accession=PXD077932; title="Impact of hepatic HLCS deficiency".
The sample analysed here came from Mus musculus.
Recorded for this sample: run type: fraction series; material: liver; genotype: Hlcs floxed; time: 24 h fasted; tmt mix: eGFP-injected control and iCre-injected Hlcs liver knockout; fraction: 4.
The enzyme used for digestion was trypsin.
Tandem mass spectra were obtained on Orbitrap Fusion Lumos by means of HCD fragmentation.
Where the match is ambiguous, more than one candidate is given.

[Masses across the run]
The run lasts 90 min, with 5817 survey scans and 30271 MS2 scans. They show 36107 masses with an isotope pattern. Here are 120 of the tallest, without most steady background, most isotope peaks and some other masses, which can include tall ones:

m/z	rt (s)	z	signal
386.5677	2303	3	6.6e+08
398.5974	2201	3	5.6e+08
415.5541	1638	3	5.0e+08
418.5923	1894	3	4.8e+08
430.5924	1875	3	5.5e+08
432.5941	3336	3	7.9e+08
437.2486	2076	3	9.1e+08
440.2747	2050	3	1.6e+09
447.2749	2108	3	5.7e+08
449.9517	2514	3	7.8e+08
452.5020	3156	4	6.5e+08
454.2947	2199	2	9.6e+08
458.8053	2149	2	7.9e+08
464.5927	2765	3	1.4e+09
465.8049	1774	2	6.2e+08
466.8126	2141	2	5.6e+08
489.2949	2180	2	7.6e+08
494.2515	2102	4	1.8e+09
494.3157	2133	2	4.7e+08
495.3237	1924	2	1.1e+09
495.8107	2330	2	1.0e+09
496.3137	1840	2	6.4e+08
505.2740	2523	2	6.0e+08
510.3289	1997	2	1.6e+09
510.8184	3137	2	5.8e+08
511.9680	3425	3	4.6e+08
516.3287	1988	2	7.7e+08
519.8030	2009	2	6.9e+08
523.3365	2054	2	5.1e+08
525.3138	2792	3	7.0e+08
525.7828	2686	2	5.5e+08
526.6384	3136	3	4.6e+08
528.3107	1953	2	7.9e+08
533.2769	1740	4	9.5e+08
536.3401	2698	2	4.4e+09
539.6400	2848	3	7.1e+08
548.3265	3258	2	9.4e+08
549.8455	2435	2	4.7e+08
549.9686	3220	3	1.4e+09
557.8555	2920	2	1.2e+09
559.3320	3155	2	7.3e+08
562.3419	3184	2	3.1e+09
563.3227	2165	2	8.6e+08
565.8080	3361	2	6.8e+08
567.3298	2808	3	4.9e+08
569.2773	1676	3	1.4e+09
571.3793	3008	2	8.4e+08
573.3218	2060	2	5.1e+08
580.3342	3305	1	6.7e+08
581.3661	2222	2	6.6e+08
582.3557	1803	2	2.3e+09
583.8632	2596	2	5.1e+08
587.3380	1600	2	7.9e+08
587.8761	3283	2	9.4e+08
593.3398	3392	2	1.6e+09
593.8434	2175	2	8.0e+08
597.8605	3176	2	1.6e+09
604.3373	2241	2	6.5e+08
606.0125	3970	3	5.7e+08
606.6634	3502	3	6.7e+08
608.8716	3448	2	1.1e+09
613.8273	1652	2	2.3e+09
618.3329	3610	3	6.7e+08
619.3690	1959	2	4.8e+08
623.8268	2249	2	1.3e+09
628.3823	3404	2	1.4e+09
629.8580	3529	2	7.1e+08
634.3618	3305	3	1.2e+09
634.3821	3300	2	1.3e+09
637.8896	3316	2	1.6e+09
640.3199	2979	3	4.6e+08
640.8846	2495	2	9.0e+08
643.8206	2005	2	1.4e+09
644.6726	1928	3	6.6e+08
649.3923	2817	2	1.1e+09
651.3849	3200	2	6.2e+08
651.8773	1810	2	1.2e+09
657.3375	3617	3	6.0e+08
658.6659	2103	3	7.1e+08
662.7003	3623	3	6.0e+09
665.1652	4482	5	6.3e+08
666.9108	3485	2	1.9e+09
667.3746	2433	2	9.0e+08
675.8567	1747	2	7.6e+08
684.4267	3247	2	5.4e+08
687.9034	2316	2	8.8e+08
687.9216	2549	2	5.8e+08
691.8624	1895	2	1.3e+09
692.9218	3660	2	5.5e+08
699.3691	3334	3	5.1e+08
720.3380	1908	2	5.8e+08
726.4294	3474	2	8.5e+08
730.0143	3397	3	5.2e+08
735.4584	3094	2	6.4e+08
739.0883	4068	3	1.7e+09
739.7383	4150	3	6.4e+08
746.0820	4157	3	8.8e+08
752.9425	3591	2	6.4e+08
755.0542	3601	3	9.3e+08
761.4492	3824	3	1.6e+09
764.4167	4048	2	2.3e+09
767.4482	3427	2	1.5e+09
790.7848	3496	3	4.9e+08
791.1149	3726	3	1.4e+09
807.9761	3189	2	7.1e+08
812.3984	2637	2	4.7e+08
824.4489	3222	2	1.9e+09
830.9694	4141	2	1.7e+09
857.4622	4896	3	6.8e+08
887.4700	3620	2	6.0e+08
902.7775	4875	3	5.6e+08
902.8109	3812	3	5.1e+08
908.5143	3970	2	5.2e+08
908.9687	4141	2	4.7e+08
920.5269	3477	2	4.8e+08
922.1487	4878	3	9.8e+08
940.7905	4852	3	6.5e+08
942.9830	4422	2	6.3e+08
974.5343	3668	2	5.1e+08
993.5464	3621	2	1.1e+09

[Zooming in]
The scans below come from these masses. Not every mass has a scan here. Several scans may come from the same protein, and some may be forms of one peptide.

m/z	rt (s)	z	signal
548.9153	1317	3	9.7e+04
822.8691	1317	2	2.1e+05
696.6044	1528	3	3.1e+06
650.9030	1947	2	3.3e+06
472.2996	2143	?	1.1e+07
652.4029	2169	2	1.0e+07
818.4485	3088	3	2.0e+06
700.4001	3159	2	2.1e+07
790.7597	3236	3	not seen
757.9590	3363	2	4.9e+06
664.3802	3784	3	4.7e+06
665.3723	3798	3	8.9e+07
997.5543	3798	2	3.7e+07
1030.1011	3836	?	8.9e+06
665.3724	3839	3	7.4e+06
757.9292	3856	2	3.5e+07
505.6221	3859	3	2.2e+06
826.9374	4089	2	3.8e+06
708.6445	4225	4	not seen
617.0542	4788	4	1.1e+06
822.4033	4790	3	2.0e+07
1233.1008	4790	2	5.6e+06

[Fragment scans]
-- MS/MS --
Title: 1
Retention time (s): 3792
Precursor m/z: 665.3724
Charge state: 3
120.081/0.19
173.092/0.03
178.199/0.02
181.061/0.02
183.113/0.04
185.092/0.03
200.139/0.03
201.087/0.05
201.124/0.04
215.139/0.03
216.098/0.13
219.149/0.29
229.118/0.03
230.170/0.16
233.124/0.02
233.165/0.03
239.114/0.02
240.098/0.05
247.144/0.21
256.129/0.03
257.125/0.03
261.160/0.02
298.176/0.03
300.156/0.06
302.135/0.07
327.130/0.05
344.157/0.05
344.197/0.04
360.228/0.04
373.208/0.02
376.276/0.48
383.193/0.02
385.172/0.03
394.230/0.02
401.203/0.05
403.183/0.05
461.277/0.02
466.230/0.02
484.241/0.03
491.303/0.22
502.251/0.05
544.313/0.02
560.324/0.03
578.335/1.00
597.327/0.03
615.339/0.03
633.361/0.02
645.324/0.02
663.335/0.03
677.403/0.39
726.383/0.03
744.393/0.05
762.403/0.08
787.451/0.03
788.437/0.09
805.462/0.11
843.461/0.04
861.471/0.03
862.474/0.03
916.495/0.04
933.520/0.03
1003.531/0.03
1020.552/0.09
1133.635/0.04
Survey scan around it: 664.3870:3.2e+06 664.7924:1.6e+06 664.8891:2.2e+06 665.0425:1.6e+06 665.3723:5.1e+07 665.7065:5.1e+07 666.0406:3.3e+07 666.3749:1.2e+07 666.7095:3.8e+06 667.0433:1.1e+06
Marked peaks:
376.276: y1 +K(tmt)
491.303: y2 +D
578.335: y3 +S
677.403: y4 +V
805.462: y5 +Q
933.520: y6 +Q
1020.552: y7 +S
1133.635: y8 +I
247.144: b2 +VF
360.228: b3 +L
461.277: b4 +T
633.361: b6 +TA
762.403: b7 +E
861.471: b8 +V
560.324: y3-H2O
787.451: y5-H2O
788.437: y5-NH3
394.230: y5-H2O^2+
916.495: y6-NH3
1003.531: y7-NH3
544.313: b5-H2O
744.393: b7-H2O
843.461: b8-H2O
219.149: a2
173.092: int(TA)
183.113: int(IS-H2O)
201.087: int(AE)
201.124: int(IS)
215.139: int(LT)
216.098: int(SQ)
229.118: int(EV)
233.165: int(FL-CO)
257.125: int(QQ)
261.160: int(FL)
300.156: int(AEV)
302.135: int(TAE)
344.157: int(SQQ)
401.203: int(TAEV)
403.183: int(TTAE)
120.081: immonium F
230.170: cleaved tag
862.474: b8 isotope
What it could be:
#1 VFLTTAEVISQQVSDK(tmt) (0.99)

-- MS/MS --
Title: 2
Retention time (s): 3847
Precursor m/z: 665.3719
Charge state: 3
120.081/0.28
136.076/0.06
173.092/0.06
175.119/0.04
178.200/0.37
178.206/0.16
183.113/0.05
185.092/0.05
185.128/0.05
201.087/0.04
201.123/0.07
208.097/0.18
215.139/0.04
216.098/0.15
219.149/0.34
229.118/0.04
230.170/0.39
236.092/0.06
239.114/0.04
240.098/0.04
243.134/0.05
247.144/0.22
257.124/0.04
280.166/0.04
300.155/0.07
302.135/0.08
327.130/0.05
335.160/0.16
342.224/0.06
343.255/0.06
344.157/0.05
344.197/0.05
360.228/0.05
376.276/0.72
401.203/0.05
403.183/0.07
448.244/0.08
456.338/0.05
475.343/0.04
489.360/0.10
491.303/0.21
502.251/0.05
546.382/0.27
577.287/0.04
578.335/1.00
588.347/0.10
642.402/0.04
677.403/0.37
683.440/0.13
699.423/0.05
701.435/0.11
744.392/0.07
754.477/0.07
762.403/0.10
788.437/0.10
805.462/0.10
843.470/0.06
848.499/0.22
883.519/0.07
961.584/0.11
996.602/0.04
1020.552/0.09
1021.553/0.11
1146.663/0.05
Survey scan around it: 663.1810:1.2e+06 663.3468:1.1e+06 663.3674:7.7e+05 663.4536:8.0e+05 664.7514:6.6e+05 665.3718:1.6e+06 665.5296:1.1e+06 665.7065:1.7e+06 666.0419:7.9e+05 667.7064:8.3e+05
The same precursor as scan 1. Recurring here: that scan's b3, b7, y1, y2, y3, y4, y5 and y7.
Marked peaks:
376.276: y1 +K(tmt)
491.303: y2 +D
578.335: y3 +S
677.403: y4 +V
805.462: y5 +Q
1020.552: y7 +SQ
247.144: b2 +VF
360.228: b3 +L
762.403: b7
788.437: y5-NH3
744.392: b7-H2O
219.149: a2
173.092: int(TA)
183.113: int(IS-H2O)
201.087: int(AE)
201.123: int(IS)
215.139: int(LT)
216.098: int(SQ)
229.118: int(EV)
257.124: int(QQ)
300.155: int(AEV)
302.135: int(TAE)
344.157: int(SQQ)
401.203: int(TAEV)
403.183: int(TTAE)
120.081: immonium F
230.170: cleaved tag
1021.553: y7 isotope
What it could be:
#1 VFLTTAEVISQQVSDK(tmt) (0.99)

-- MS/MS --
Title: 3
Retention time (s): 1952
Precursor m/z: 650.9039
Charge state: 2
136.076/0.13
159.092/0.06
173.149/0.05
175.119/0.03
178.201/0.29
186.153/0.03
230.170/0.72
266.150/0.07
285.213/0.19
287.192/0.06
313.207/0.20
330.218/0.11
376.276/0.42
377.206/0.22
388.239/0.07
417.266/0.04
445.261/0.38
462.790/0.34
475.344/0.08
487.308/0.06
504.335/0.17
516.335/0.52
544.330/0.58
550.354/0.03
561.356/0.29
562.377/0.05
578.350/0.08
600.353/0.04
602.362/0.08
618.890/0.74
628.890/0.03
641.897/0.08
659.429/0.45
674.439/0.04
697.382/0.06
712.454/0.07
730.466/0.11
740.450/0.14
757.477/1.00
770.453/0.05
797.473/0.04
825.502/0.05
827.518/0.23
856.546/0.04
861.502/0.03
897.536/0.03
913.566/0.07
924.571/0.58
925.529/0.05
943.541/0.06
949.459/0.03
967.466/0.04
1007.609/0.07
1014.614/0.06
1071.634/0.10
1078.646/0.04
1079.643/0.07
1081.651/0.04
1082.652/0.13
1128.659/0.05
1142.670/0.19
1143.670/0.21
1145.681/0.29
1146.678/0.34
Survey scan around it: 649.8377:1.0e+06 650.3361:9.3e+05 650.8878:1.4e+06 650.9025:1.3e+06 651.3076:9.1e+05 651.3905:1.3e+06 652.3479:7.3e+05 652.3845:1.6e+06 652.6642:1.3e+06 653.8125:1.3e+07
Marked peaks:
376.276: y1 +K(tmt)
504.335: y2 +Q
561.356: y3 +G
757.477: y5 +PV
856.546: y6 +V
913.566: y7 +G
1014.614: y8 +T
287.192: b1 +(tmt)-G
388.239: b2 +T
445.261: b3 +G
544.330: b4 +V
740.450: b6 +PV
797.473: b7 +G
925.529: b8 +Q
487.308: y2-NH3
417.266: a3
516.335: a4
712.454: a6
897.536: a8
641.897: precursor-H2O^2+
230.170: cleaved tag
What it could be:
#1 (tmt)-GTGVPVGQK(tmt) (0.99)

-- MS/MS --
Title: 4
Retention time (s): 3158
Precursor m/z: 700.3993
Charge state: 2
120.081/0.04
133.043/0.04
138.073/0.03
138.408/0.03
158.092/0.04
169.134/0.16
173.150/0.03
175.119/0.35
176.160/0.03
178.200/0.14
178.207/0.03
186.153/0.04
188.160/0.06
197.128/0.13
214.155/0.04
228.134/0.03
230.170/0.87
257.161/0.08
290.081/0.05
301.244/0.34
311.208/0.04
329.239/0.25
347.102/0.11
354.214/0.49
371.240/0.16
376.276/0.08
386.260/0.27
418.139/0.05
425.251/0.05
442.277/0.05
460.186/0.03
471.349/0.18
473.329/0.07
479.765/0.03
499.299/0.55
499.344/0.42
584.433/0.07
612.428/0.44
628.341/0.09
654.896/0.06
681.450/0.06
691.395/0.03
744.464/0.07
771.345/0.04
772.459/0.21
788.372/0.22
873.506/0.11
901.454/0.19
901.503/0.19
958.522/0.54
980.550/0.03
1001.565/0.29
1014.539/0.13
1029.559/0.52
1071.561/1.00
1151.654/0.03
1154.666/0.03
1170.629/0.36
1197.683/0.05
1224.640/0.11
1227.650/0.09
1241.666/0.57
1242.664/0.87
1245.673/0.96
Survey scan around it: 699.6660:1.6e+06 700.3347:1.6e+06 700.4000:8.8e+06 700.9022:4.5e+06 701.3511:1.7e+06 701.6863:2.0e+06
Marked peaks:
175.119: y1 +R
371.240: y3 +PV
442.277: y4 +A
499.299: y5 +G
628.341: y6 +E
788.372: y7 +C(cam)
901.454: y8 +I
1014.539: y9 +L
1071.561: y10 +G
329.239: b1 +(tmt)-V
386.260: b2 +G
499.344: b3 +L
612.428: b4 +I
772.459: b5 +C(cam)
901.503: b6 +E
958.522: b7 +G
1029.559: b8 +A
158.092: y1-NH3
257.161: y2-NH3
354.214: y3-NH3
425.251: y4-NH3
771.345: y7-NH3
301.244: a1
471.349: a3
584.433: a4
744.464: a5
873.506: a6
1001.565: a8
691.395: precursor-H2O^2+
169.134: int(PV-CO)
197.128: int(PV)
290.081: int(C(cam)E)
347.102: int(C(cam)EG)
418.139: int(C(cam)EGA)
460.186: int(IC(cam)EG)
133.043: immonium C(cam)
230.170: cleaved tag
What it could be:
#1 (tmt)-VGLIC(cam)EGAPVR (0.99)

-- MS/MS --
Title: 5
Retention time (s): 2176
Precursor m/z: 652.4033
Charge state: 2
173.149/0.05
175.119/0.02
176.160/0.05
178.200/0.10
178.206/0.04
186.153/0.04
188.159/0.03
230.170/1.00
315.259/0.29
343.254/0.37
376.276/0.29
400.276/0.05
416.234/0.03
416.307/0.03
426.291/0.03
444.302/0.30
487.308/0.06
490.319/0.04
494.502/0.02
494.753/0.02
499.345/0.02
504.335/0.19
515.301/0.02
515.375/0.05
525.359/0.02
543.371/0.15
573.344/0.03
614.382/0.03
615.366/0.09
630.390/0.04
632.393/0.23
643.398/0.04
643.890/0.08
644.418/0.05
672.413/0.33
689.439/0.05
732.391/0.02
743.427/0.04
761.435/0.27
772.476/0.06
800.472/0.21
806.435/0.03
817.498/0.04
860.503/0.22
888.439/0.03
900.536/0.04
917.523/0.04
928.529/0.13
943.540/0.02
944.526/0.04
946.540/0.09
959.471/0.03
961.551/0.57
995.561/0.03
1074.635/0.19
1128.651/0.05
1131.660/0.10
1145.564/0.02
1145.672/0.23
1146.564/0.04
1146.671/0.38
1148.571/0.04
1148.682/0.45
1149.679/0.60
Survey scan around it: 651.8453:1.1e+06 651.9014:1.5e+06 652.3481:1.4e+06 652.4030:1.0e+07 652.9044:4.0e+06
Marked peaks:
376.276: y1 +K(tmt)
504.335: y2 +Q
632.393: y3 +Q
761.435: y4 +E
860.503: y5 +V
961.551: y6 +T
343.254: b1 +(tmt)-I
444.302: b2 +T
543.371: b3 +V
672.413: b4 +E
800.472: b5 +Q
928.529: b6 +Q
487.308: y2-NH3
614.382: y3-H2O
615.366: y3-NH3
743.427: y4-H2O
943.540: y6-H2O
944.526: y6-NH3
426.291: b2-H2O
525.359: b3-H2O
315.259: a1
416.307: a2
515.375: a3
644.418: a4
772.476: a5
900.536: a6
643.398: precursor-H2O^2+
643.890: precursor-NH3^2+
230.170: cleaved tag
What it could be:
#1 (tmt)-ITVEQQK(tmt) (0.99)

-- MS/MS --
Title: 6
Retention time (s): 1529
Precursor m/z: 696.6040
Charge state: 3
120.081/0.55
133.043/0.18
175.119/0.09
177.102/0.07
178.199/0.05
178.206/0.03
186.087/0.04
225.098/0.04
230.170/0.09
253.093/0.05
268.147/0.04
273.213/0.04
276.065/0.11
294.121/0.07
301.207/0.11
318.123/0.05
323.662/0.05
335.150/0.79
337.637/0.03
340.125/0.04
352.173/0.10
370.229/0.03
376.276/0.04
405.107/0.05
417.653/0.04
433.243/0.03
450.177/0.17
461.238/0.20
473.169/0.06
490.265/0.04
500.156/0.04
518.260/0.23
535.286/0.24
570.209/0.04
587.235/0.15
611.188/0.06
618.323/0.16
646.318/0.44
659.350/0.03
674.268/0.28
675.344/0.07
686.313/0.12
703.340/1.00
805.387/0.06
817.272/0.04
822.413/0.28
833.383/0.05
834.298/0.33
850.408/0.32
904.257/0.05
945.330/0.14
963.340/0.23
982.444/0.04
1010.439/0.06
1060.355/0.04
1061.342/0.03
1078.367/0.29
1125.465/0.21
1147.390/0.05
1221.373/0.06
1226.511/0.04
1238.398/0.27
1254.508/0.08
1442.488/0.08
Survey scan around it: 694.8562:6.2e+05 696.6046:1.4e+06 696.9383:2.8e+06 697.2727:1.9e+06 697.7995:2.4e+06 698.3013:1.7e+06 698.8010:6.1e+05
Marked peaks:
175.119: y1 +R
335.150: y2 +C(cam)
450.177: y3 +D
587.235: y4 +H
294.121: y4^2+
674.268: y5 +S
337.637: y5^2+
834.298: y6 +C(cam)
417.653: y6^2+
963.340: y7 +E
1078.367: y8 +D
1238.398: y9 +C(cam)
1442.488: y11 +GF
301.207: b1 +(tmt)-A
461.238: b2 +C(cam)
518.260: b3 +G
646.318: b4 +Q
703.340: b5 +G
850.408: b6 +F
1010.439: b7 +C(cam)
1125.465: b8 +D
1254.508: b9 +E
318.123: y2-NH3
570.209: y4-NH3
817.272: y6-NH3
945.330: y7-H2O
473.169: y7-H2O^2+
1060.355: y8-H2O
1061.342: y8-NH3
1221.373: y9-NH3
611.188: y9-NH3^2+
686.313: b5-NH3
833.383: b6-NH3
273.213: a1
433.243: a2
490.265: a3
618.323: a4
675.344: a5
822.413: a6
982.444: a7
1226.511: a9
186.087: int(GQ)
225.098: int(SH)
253.093: int(HD)
276.065: int(C(cam)D)
340.125: int(SHD)
405.107: int(C(cam)DE)
500.156: int(C(cam)SHD)
120.081: immonium F
133.043: immonium C(cam)
230.170: cleaved tag
What it could be:
#1 (tmt)-AC(cam)GQGFC(cam)DEC(cam)SHDC(cam)R (0.99)

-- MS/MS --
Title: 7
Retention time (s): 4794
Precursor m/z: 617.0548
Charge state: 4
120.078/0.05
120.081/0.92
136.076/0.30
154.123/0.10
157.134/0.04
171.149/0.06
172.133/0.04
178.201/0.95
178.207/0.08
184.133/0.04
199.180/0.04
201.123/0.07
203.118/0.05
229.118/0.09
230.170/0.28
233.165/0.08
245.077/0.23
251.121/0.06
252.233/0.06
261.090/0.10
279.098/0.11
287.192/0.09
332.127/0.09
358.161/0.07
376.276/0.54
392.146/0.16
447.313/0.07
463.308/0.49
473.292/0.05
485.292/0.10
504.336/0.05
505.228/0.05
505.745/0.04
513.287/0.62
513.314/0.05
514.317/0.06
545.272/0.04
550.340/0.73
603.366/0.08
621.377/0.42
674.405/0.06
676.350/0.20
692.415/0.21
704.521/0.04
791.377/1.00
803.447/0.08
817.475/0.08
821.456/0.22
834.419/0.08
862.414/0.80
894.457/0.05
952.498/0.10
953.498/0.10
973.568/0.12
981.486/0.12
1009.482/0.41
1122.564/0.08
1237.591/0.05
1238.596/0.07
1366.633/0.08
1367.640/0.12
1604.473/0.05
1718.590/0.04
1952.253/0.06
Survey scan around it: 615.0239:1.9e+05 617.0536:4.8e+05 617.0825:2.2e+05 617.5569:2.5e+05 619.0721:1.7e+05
Marked peaks:
376.276: y1 +K(tmt)
463.308: y2 +S
550.340: y3 +S
621.377: y4 +A
692.415: y5 +A
821.456: y6 +E
952.498: y7 +M
287.192: b1 +(tmt)-G
513.287: b3 +PE
676.350: b4 +Y
791.377: b5 +D
862.414: b6 +A
1009.482: b7 +F
1122.564: b8 +L
1237.591: b9 +D
1366.633: b10 +E
603.366: y4-H2O
674.405: y5-H2O
803.447: y6-H2O
485.292: a3
834.419: a6
981.486: a7
201.123: int(LD-CO)
229.118: int(LD)
245.077: int(DE)
261.090: int(ME)
279.098: int(YD)
332.127: int(MEA)
358.161: int(LDE)
392.146: int(DEF)
505.228: int(FLDE)
120.081: immonium F
136.076: immonium Y
230.170: cleaved tag
953.498: y7 isotope
1238.596: b9 isotope
1367.640: b10 isotope
What it could be:
#1 (tmt)-GPEYDAFLDEFMEAASSK(tmt) (0.99)

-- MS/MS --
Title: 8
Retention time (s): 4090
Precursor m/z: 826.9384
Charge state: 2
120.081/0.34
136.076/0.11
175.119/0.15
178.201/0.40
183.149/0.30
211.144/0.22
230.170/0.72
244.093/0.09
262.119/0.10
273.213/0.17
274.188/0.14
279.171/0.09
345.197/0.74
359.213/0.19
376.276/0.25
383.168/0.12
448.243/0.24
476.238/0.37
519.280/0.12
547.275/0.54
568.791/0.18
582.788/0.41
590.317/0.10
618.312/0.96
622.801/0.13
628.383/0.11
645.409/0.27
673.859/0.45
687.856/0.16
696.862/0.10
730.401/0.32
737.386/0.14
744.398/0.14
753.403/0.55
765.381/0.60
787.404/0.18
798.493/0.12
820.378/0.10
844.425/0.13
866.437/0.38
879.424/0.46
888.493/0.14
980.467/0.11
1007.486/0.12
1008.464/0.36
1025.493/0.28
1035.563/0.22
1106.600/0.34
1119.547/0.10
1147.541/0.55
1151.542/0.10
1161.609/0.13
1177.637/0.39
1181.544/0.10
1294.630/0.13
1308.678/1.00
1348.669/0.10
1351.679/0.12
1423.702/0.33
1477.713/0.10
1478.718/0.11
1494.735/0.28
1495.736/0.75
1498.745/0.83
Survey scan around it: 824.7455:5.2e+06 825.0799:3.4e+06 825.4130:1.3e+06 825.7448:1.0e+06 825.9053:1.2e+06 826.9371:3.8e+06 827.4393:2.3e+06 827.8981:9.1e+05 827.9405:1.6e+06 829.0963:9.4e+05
Marked peaks:
279.171: y2 +IF
645.409: y5 +RPI
888.493: y7 +NE
1035.563: y8 +F
1106.600: y9 +A
1177.637: y10 +A
1308.678: y11 +M
345.197: b1 +(tmt)-D
476.238: b2 +M
547.275: b3 +A
618.312: b4 +A
765.381: b5 +F
879.424: b6 +N
1008.464: b7 +E
582.788: b8^2+ +R
687.856: b10^2+ +PI
744.398: b11^2+ +I
628.383: y5-NH3
1147.541: b8-NH3
622.801: b9-NH3^2+
448.243: a2
519.280: a3
590.317: a4
737.386: a5
980.467: a7
183.149: int(PI-CO)
211.144: int(PI)
244.093: int(NE)
262.119: int(FN)
120.081: immonium F
230.170: cleaved tag
What it could be:
#1 (tmt)-DMAAFNERPIIF (0.99)

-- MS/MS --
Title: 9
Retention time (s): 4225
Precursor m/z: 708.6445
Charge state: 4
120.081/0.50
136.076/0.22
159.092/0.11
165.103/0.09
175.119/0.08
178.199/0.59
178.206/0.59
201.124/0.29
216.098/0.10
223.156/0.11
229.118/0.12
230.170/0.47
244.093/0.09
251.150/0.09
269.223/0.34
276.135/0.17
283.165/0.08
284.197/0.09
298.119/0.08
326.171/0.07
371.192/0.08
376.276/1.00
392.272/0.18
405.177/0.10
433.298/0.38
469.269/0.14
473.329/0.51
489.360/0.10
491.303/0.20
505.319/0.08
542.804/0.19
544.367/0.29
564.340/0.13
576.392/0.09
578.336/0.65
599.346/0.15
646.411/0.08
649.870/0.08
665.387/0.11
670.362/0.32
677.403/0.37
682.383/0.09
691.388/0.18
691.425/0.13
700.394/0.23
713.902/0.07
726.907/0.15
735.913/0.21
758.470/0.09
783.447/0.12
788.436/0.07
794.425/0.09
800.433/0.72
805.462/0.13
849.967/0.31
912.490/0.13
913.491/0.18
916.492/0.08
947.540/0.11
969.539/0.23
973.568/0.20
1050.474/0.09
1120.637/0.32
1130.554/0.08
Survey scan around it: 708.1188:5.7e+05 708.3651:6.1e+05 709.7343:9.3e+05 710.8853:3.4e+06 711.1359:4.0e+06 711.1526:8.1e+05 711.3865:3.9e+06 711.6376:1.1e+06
Relative to scan 1, the neutral mass is about 837.45 Da heavier. Recurring here: scan 1's y1, y2, y3, y4 and y5.
Marked peaks:
376.276: y1 +K(tmt)
491.303: y2 +D
578.336: y3 +S
677.403: y4 +V
805.462: y5 +Q
251.150: b2 +HI
469.269: b6^2+
542.804: b7^2+ +F
599.346: b8^2+ +L
649.870: b9^2+ +T
700.394: b10^2+ +T
735.913: b11^2+ +A
800.433: b12^2+ +E
849.967: b13^2+ +V
788.436: y5-NH3
916.492: y6-NH3
691.388: b10-H2O^2+
726.907: b11-H2O^2+
223.156: a2
201.124: int(IS)
216.098: int(SQ)
229.118: int(ID)
120.081: immonium F
230.170: cleaved tag
What it could be:
#1 HIDDK(tmt)VFLTTAEVISQQVSDK(tmt) (0.99)

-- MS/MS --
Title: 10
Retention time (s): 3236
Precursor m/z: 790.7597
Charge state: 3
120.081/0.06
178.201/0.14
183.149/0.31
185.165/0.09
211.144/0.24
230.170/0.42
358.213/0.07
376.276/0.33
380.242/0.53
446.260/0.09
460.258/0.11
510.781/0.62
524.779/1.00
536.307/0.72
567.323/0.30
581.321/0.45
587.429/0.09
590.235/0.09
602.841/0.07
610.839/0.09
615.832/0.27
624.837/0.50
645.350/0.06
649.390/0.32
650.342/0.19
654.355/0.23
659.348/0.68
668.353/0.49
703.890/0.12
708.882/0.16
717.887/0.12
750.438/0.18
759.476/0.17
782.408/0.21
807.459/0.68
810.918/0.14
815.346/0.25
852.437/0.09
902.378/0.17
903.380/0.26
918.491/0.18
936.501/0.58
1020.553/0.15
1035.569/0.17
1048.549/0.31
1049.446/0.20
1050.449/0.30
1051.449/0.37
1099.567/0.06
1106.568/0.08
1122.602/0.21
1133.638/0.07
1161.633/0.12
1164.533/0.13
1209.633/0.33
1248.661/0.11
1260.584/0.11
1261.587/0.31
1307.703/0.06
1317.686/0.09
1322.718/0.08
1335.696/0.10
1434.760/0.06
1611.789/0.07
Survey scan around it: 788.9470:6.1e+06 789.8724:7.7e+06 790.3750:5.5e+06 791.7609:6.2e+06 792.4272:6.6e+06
Marked peaks:
376.276: y1 +K(tmt)
536.307: y2 +C(cam)
649.390: y3 +L
750.438: y4 +T
807.459: y5 +G
936.501: y6 +E
1035.569: y7 +V
1122.602: y8 +S
1209.633: y9 +S
1322.718: y10 +I
1611.789: y12 +C(cam)E
587.429: b1 +(tmt)-K(tmt)
759.476: b3 +GD
380.242: b3^2+
460.258: b4^2+ +C(cam)
1048.549: b5 +E
524.779: b5^2+
1161.633: b6 +I
581.321: b6^2+
1248.661: b7 +S
624.837: b7^2+
1335.696: b8 +S
668.353: b8^2+
1434.760: b9 +V
717.887: b9^2+
782.408: b10^2+ +E
810.918: b11^2+ +G
918.491: y6-H2O
615.832: b7-H2O^2+
1317.686: b8-H2O
659.348: b8-H2O^2+
708.882: b9-H2O^2+
852.437: b12-H2O^2+
1020.553: a5
1133.638: a6
1307.703: a8
230.170: cleaved tag
What it could be:
#1 (tmt)-K(tmt)GDC(cam)EISSVEGTLC(cam)K(tmt) (0.99)

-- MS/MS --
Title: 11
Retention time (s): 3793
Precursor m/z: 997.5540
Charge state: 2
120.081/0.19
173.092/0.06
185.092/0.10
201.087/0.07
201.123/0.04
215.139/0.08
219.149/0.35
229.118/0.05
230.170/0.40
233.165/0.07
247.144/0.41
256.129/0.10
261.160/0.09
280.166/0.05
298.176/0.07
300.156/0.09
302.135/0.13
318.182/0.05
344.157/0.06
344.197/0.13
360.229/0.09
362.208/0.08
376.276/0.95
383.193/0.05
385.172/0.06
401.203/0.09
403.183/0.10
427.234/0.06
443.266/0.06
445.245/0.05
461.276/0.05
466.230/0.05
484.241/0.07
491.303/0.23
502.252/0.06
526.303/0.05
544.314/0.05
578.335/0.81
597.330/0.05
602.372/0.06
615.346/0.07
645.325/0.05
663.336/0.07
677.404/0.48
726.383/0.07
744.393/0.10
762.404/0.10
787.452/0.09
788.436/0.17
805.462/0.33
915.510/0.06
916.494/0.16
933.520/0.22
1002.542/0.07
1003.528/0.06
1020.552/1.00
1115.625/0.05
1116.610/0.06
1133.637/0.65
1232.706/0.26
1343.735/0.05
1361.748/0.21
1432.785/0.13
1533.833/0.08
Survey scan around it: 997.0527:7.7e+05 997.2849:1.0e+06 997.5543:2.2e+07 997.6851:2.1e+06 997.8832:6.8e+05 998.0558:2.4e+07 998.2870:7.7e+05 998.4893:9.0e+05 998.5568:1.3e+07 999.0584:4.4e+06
The same neutral mass as scan 2, at another charge. The peaks in common include scan 2's b3, b7, y1, y2, y3, y4, y5 and y7.
Marked peaks:
376.276: y1 +K(tmt)
491.303: y2 +D
578.335: y3 +S
677.404: y4 +V
805.462: y5 +Q
933.520: y6 +Q
1020.552: y7 +S
1133.637: y8 +I
1232.706: y9 +V
1361.748: y10 +E
1432.785: y11 +A
1533.833: y12 +T
247.144: b2 +VF
360.229: b3 +L
461.276: b4 +T
762.404: b7 +TAE
787.452: y5-H2O
788.436: y5-NH3
915.510: y6-H2O
916.494: y6-NH3
1002.542: y7-H2O
1003.528: y7-NH3
1115.625: y8-H2O
1116.610: y8-NH3
1343.735: y10-H2O
443.266: b4-H2O
544.314: b5-H2O
615.346: b6-H2O
744.393: b7-H2O
219.149: a2
173.092: int(TA)
201.087: int(AE)
201.123: int(IS)
215.139: int(LT)
229.118: int(EV)
233.165: int(FL-CO)
261.160: int(FL)
300.156: int(AEV)
302.135: int(TAE)
344.157: int(SQQ)
344.197: int(FLT-H2O)
362.208: int(FLT)
401.203: int(TAEV)
403.183: int(TTAE)
120.081: immonium F
230.170: cleaved tag
What it could be:
#1 VFLTTAEVISQQVSDK(tmt) (0.99)

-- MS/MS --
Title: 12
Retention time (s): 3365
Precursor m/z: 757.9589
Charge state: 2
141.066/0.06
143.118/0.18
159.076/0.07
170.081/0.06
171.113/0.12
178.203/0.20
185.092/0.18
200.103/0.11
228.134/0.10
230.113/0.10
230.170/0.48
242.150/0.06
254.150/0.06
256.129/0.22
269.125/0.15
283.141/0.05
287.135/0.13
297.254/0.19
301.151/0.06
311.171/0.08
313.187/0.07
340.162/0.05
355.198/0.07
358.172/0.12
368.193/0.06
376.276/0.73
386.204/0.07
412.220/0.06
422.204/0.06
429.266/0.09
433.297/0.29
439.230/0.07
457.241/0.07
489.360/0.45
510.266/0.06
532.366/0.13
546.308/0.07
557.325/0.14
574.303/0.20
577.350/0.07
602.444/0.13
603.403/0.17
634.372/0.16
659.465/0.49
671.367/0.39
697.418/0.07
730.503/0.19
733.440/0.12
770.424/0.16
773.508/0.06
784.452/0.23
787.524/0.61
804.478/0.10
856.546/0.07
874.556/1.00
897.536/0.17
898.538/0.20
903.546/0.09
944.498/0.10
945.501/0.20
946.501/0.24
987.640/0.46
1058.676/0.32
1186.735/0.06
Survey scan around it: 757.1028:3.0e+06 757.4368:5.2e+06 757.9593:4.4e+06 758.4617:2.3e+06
Marked peaks:
376.276: y1 +K(tmt)
489.360: y2 +L
602.444: y3 +L
659.465: y4 +G
730.503: y5 +A
787.524: y6 +G
874.556: y7 +S
987.640: y8 +L
1058.676: y9 +A
1186.735: y10 +Q
171.113: b2 +AV
228.134: b3 +G
457.241: b5 +TQ
856.546: y7-H2O
429.266: y7-NH3^2+
311.171: b4-H2O
439.230: b5-H2O
510.266: b6-H2O
143.118: a2
141.066: int(GT-H2O)
159.076: int(GT)
200.103: int(QA)
230.113: int(TQ)
242.150: int(AGL)
269.125: int(GTQ-H2O)
283.141: int(TQA-H2O)
287.135: int(GTQ)
301.151: int(TQA)
313.187: int(QAL)
358.172: int(GTQA)
386.204: int(VGTQ)
230.170: cleaved tag
What it could be:
#1 AVGTQALSGAGLLK(tmt) (0.99)

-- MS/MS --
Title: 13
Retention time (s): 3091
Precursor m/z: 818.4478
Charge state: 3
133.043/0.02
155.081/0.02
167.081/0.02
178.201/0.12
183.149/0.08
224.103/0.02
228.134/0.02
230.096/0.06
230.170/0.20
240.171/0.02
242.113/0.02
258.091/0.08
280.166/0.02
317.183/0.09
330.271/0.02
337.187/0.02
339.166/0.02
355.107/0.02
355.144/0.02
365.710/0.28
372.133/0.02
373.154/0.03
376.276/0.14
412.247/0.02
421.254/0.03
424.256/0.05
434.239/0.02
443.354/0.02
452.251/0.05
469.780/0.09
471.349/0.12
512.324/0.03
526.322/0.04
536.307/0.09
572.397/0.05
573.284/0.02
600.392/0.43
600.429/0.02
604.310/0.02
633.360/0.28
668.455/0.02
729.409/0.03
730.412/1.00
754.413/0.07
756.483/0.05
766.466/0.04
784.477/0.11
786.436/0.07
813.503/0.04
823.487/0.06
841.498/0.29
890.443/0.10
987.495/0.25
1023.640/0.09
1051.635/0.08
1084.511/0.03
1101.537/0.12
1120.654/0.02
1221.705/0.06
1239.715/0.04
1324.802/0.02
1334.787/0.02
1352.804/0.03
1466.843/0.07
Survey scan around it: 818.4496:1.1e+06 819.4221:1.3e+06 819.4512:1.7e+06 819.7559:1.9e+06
Marked peaks:
376.276: y1 +K(tmt)
536.307: y2 +C(cam)
633.360: y3 +P
317.183: y3^2+
730.412: y4 +P
365.710: y4^2+
890.443: y5 +C(cam)
987.495: y6 +P
1101.537: y7 +N
471.349: b2 +K(tmt)L
600.392: b3 +E
784.477: b5 +PS
841.498: b6 +G
421.254: b6^2+
469.780: b7^2+ +P
1051.635: b8 +I
526.322: b8^2+
1239.715: b10 +ST
1352.804: b11 +I
1466.843: b12 +N
1084.511: y7-NH3
766.466: b5-H2O
823.487: b6-H2O
412.247: b6-H2O^2+
1120.654: b9-H2O
1221.705: b10-H2O
1334.787: b11-H2O
330.271: a1
443.354: a2
572.397: a3
756.483: a5
813.503: a6
1023.640: a8
1324.802: a11
155.081: int(GP)
224.103: int(PSG-H2O)
228.134: int(IN)
230.096: int(PC(cam)-CO)
242.113: int(PSG)
258.091: int(PC(cam))
339.166: int(PSGP)
355.144: int(PC(cam)P)
372.133: int(NPC(cam))
452.251: int(PSGPI)
133.043: immonium C(cam)
230.170: cleaved tag
What it could be:
#1 K(tmt)LEPSGPISTINPC(cam)PPC(cam)K(tmt) (0.90)
#2 (tmt)-KLEPSGPISTINPC(cam)PPC(cam)K(tmt) (0.05)

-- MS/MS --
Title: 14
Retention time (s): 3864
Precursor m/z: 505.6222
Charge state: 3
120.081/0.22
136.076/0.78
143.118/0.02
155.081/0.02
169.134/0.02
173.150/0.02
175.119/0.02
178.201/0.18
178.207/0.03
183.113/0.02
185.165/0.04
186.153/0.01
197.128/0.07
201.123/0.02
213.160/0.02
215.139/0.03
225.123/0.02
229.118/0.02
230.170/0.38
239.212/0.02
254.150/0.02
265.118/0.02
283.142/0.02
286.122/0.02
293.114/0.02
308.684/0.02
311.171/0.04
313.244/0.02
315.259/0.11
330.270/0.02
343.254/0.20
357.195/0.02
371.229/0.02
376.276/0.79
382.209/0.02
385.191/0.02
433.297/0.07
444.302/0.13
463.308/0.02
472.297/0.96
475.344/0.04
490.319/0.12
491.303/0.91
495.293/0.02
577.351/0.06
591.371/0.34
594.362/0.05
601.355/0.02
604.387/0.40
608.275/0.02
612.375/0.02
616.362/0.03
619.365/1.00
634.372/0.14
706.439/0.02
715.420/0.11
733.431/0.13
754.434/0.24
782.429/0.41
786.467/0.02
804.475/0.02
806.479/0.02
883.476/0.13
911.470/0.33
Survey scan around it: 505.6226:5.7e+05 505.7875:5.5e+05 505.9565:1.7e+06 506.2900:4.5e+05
Marked peaks:
376.276: y1 +K(tmt)
491.303: y2 +D
604.387: y3 +L
733.431: y4 +E
343.254: b1 +(tmt)-I
472.297: b2 +E
619.365: b3 +F
782.429: b4 +Y
911.470: b5 +E
715.420: y4-H2O
601.355: b3-H2O
315.259: a1
444.302: a2
591.371: a3
754.434: a4
883.476: a5
201.123: int(LD-CO)
229.118: int(LD)
265.118: int(YE-CO)
293.114: int(YE)
120.081: immonium F
136.076: immonium Y
230.170: cleaved tag
What it could be:
#1 (tmt)-IEFYELDK(tmt) (0.99)

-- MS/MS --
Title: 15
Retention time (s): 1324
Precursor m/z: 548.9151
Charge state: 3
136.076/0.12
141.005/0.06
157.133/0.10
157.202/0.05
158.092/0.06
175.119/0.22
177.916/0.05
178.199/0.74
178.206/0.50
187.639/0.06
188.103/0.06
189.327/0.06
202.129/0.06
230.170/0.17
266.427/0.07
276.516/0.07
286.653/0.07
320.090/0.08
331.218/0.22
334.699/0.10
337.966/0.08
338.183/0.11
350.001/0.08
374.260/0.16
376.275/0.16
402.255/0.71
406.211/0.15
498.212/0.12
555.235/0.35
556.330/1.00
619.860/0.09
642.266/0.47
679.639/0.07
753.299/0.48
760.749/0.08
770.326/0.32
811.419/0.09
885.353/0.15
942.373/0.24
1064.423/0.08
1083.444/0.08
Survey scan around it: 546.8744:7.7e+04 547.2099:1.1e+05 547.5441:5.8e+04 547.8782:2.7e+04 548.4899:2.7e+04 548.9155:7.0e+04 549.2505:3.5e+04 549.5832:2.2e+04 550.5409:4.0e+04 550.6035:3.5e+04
Marked peaks:
175.119: y1 +R
338.183: y2 +Y
498.212: y3 +C(cam)
555.235: y4 +G
642.266: y5 +S
770.326: y6 +Q
885.353: y7 +D
942.373: y8 +G
331.218: b1 +(tmt)-T
402.255: b2 +A
556.330: b4 +PG
158.092: y1-NH3
753.299: y6-NH3
811.419: b7-CH4SO
374.260: a2
320.090: int(M(ox)GD)
136.076: immonium Y
230.170: cleaved tag
What it could be:
#1 (tmt)-TAPGM(ox)GDQSGC(cam)YR (0.99)

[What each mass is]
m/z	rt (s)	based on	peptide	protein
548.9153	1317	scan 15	(tmt)-TAPGM(ox)GDQSGC(cam)YR	Rbm4b (or a close relative)
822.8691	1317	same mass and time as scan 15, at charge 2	(tmt)-TAPGM(ox)GDQSGC(cam)YR	Rbm4b (or a close relative)
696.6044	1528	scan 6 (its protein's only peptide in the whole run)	(tmt)-AC(cam)GQGFC(cam)DEC(cam)SHDC(cam)R	Zfyve1 (rests on one peptide)
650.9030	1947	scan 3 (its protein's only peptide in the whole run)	(tmt)-GTGVPVGQK(tmt)	Ntm (rests on one peptide)
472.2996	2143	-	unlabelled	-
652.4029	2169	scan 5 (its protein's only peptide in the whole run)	(tmt)-ITVEQQK(tmt)	Rab8a (rests on one peptide)
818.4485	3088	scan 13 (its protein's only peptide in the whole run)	K(tmt)LEPSGPISTINPC(cam)PPC(cam)K(tmt) (site uncertain)	Ighg2b (rests on one peptide)
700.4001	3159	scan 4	(tmt)-VGLIC(cam)EGAPVR	Amt
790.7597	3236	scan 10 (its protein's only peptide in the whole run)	(tmt)-K(tmt)GDC(cam)EISSVEGTLC(cam)K(tmt)	Cd302 (rests on one peptide)
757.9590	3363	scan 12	AVGTQALSGAGLLK(tmt)	Snx1
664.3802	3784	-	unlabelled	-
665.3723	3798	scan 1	VFLTTAEVISQQVSDK(tmt)	Me1
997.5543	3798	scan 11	VFLTTAEVISQQVSDK(tmt)	Me1
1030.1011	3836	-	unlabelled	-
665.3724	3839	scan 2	VFLTTAEVISQQVSDK(tmt)	Me1
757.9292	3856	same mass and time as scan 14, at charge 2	(tmt)-IEFYELDK(tmt)	Pmm2
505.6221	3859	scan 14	(tmt)-IEFYELDK(tmt)	Pmm2
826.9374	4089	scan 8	(tmt)-DMAAFNERPIIF	Me1
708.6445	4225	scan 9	HIDDK(tmt)VFLTTAEVISQQVSDK(tmt)	Me1
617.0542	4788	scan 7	(tmt)-GPEYDAFLDEFMEAASSK(tmt)	Me1
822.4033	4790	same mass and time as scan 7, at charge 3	(tmt)-GPEYDAFLDEFMEAASSK(tmt)	Me1
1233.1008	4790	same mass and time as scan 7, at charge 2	(tmt)-GPEYDAFLDEFMEAASSK(tmt)	Me1

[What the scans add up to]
- Scans 1, 2, 7, 8, 9 and 11: 4 peptides of NADP-dependent malic enzyme (Me1, P06801). These scans cover residues 218-235, 393-404 and 472-492 of its 572 residues.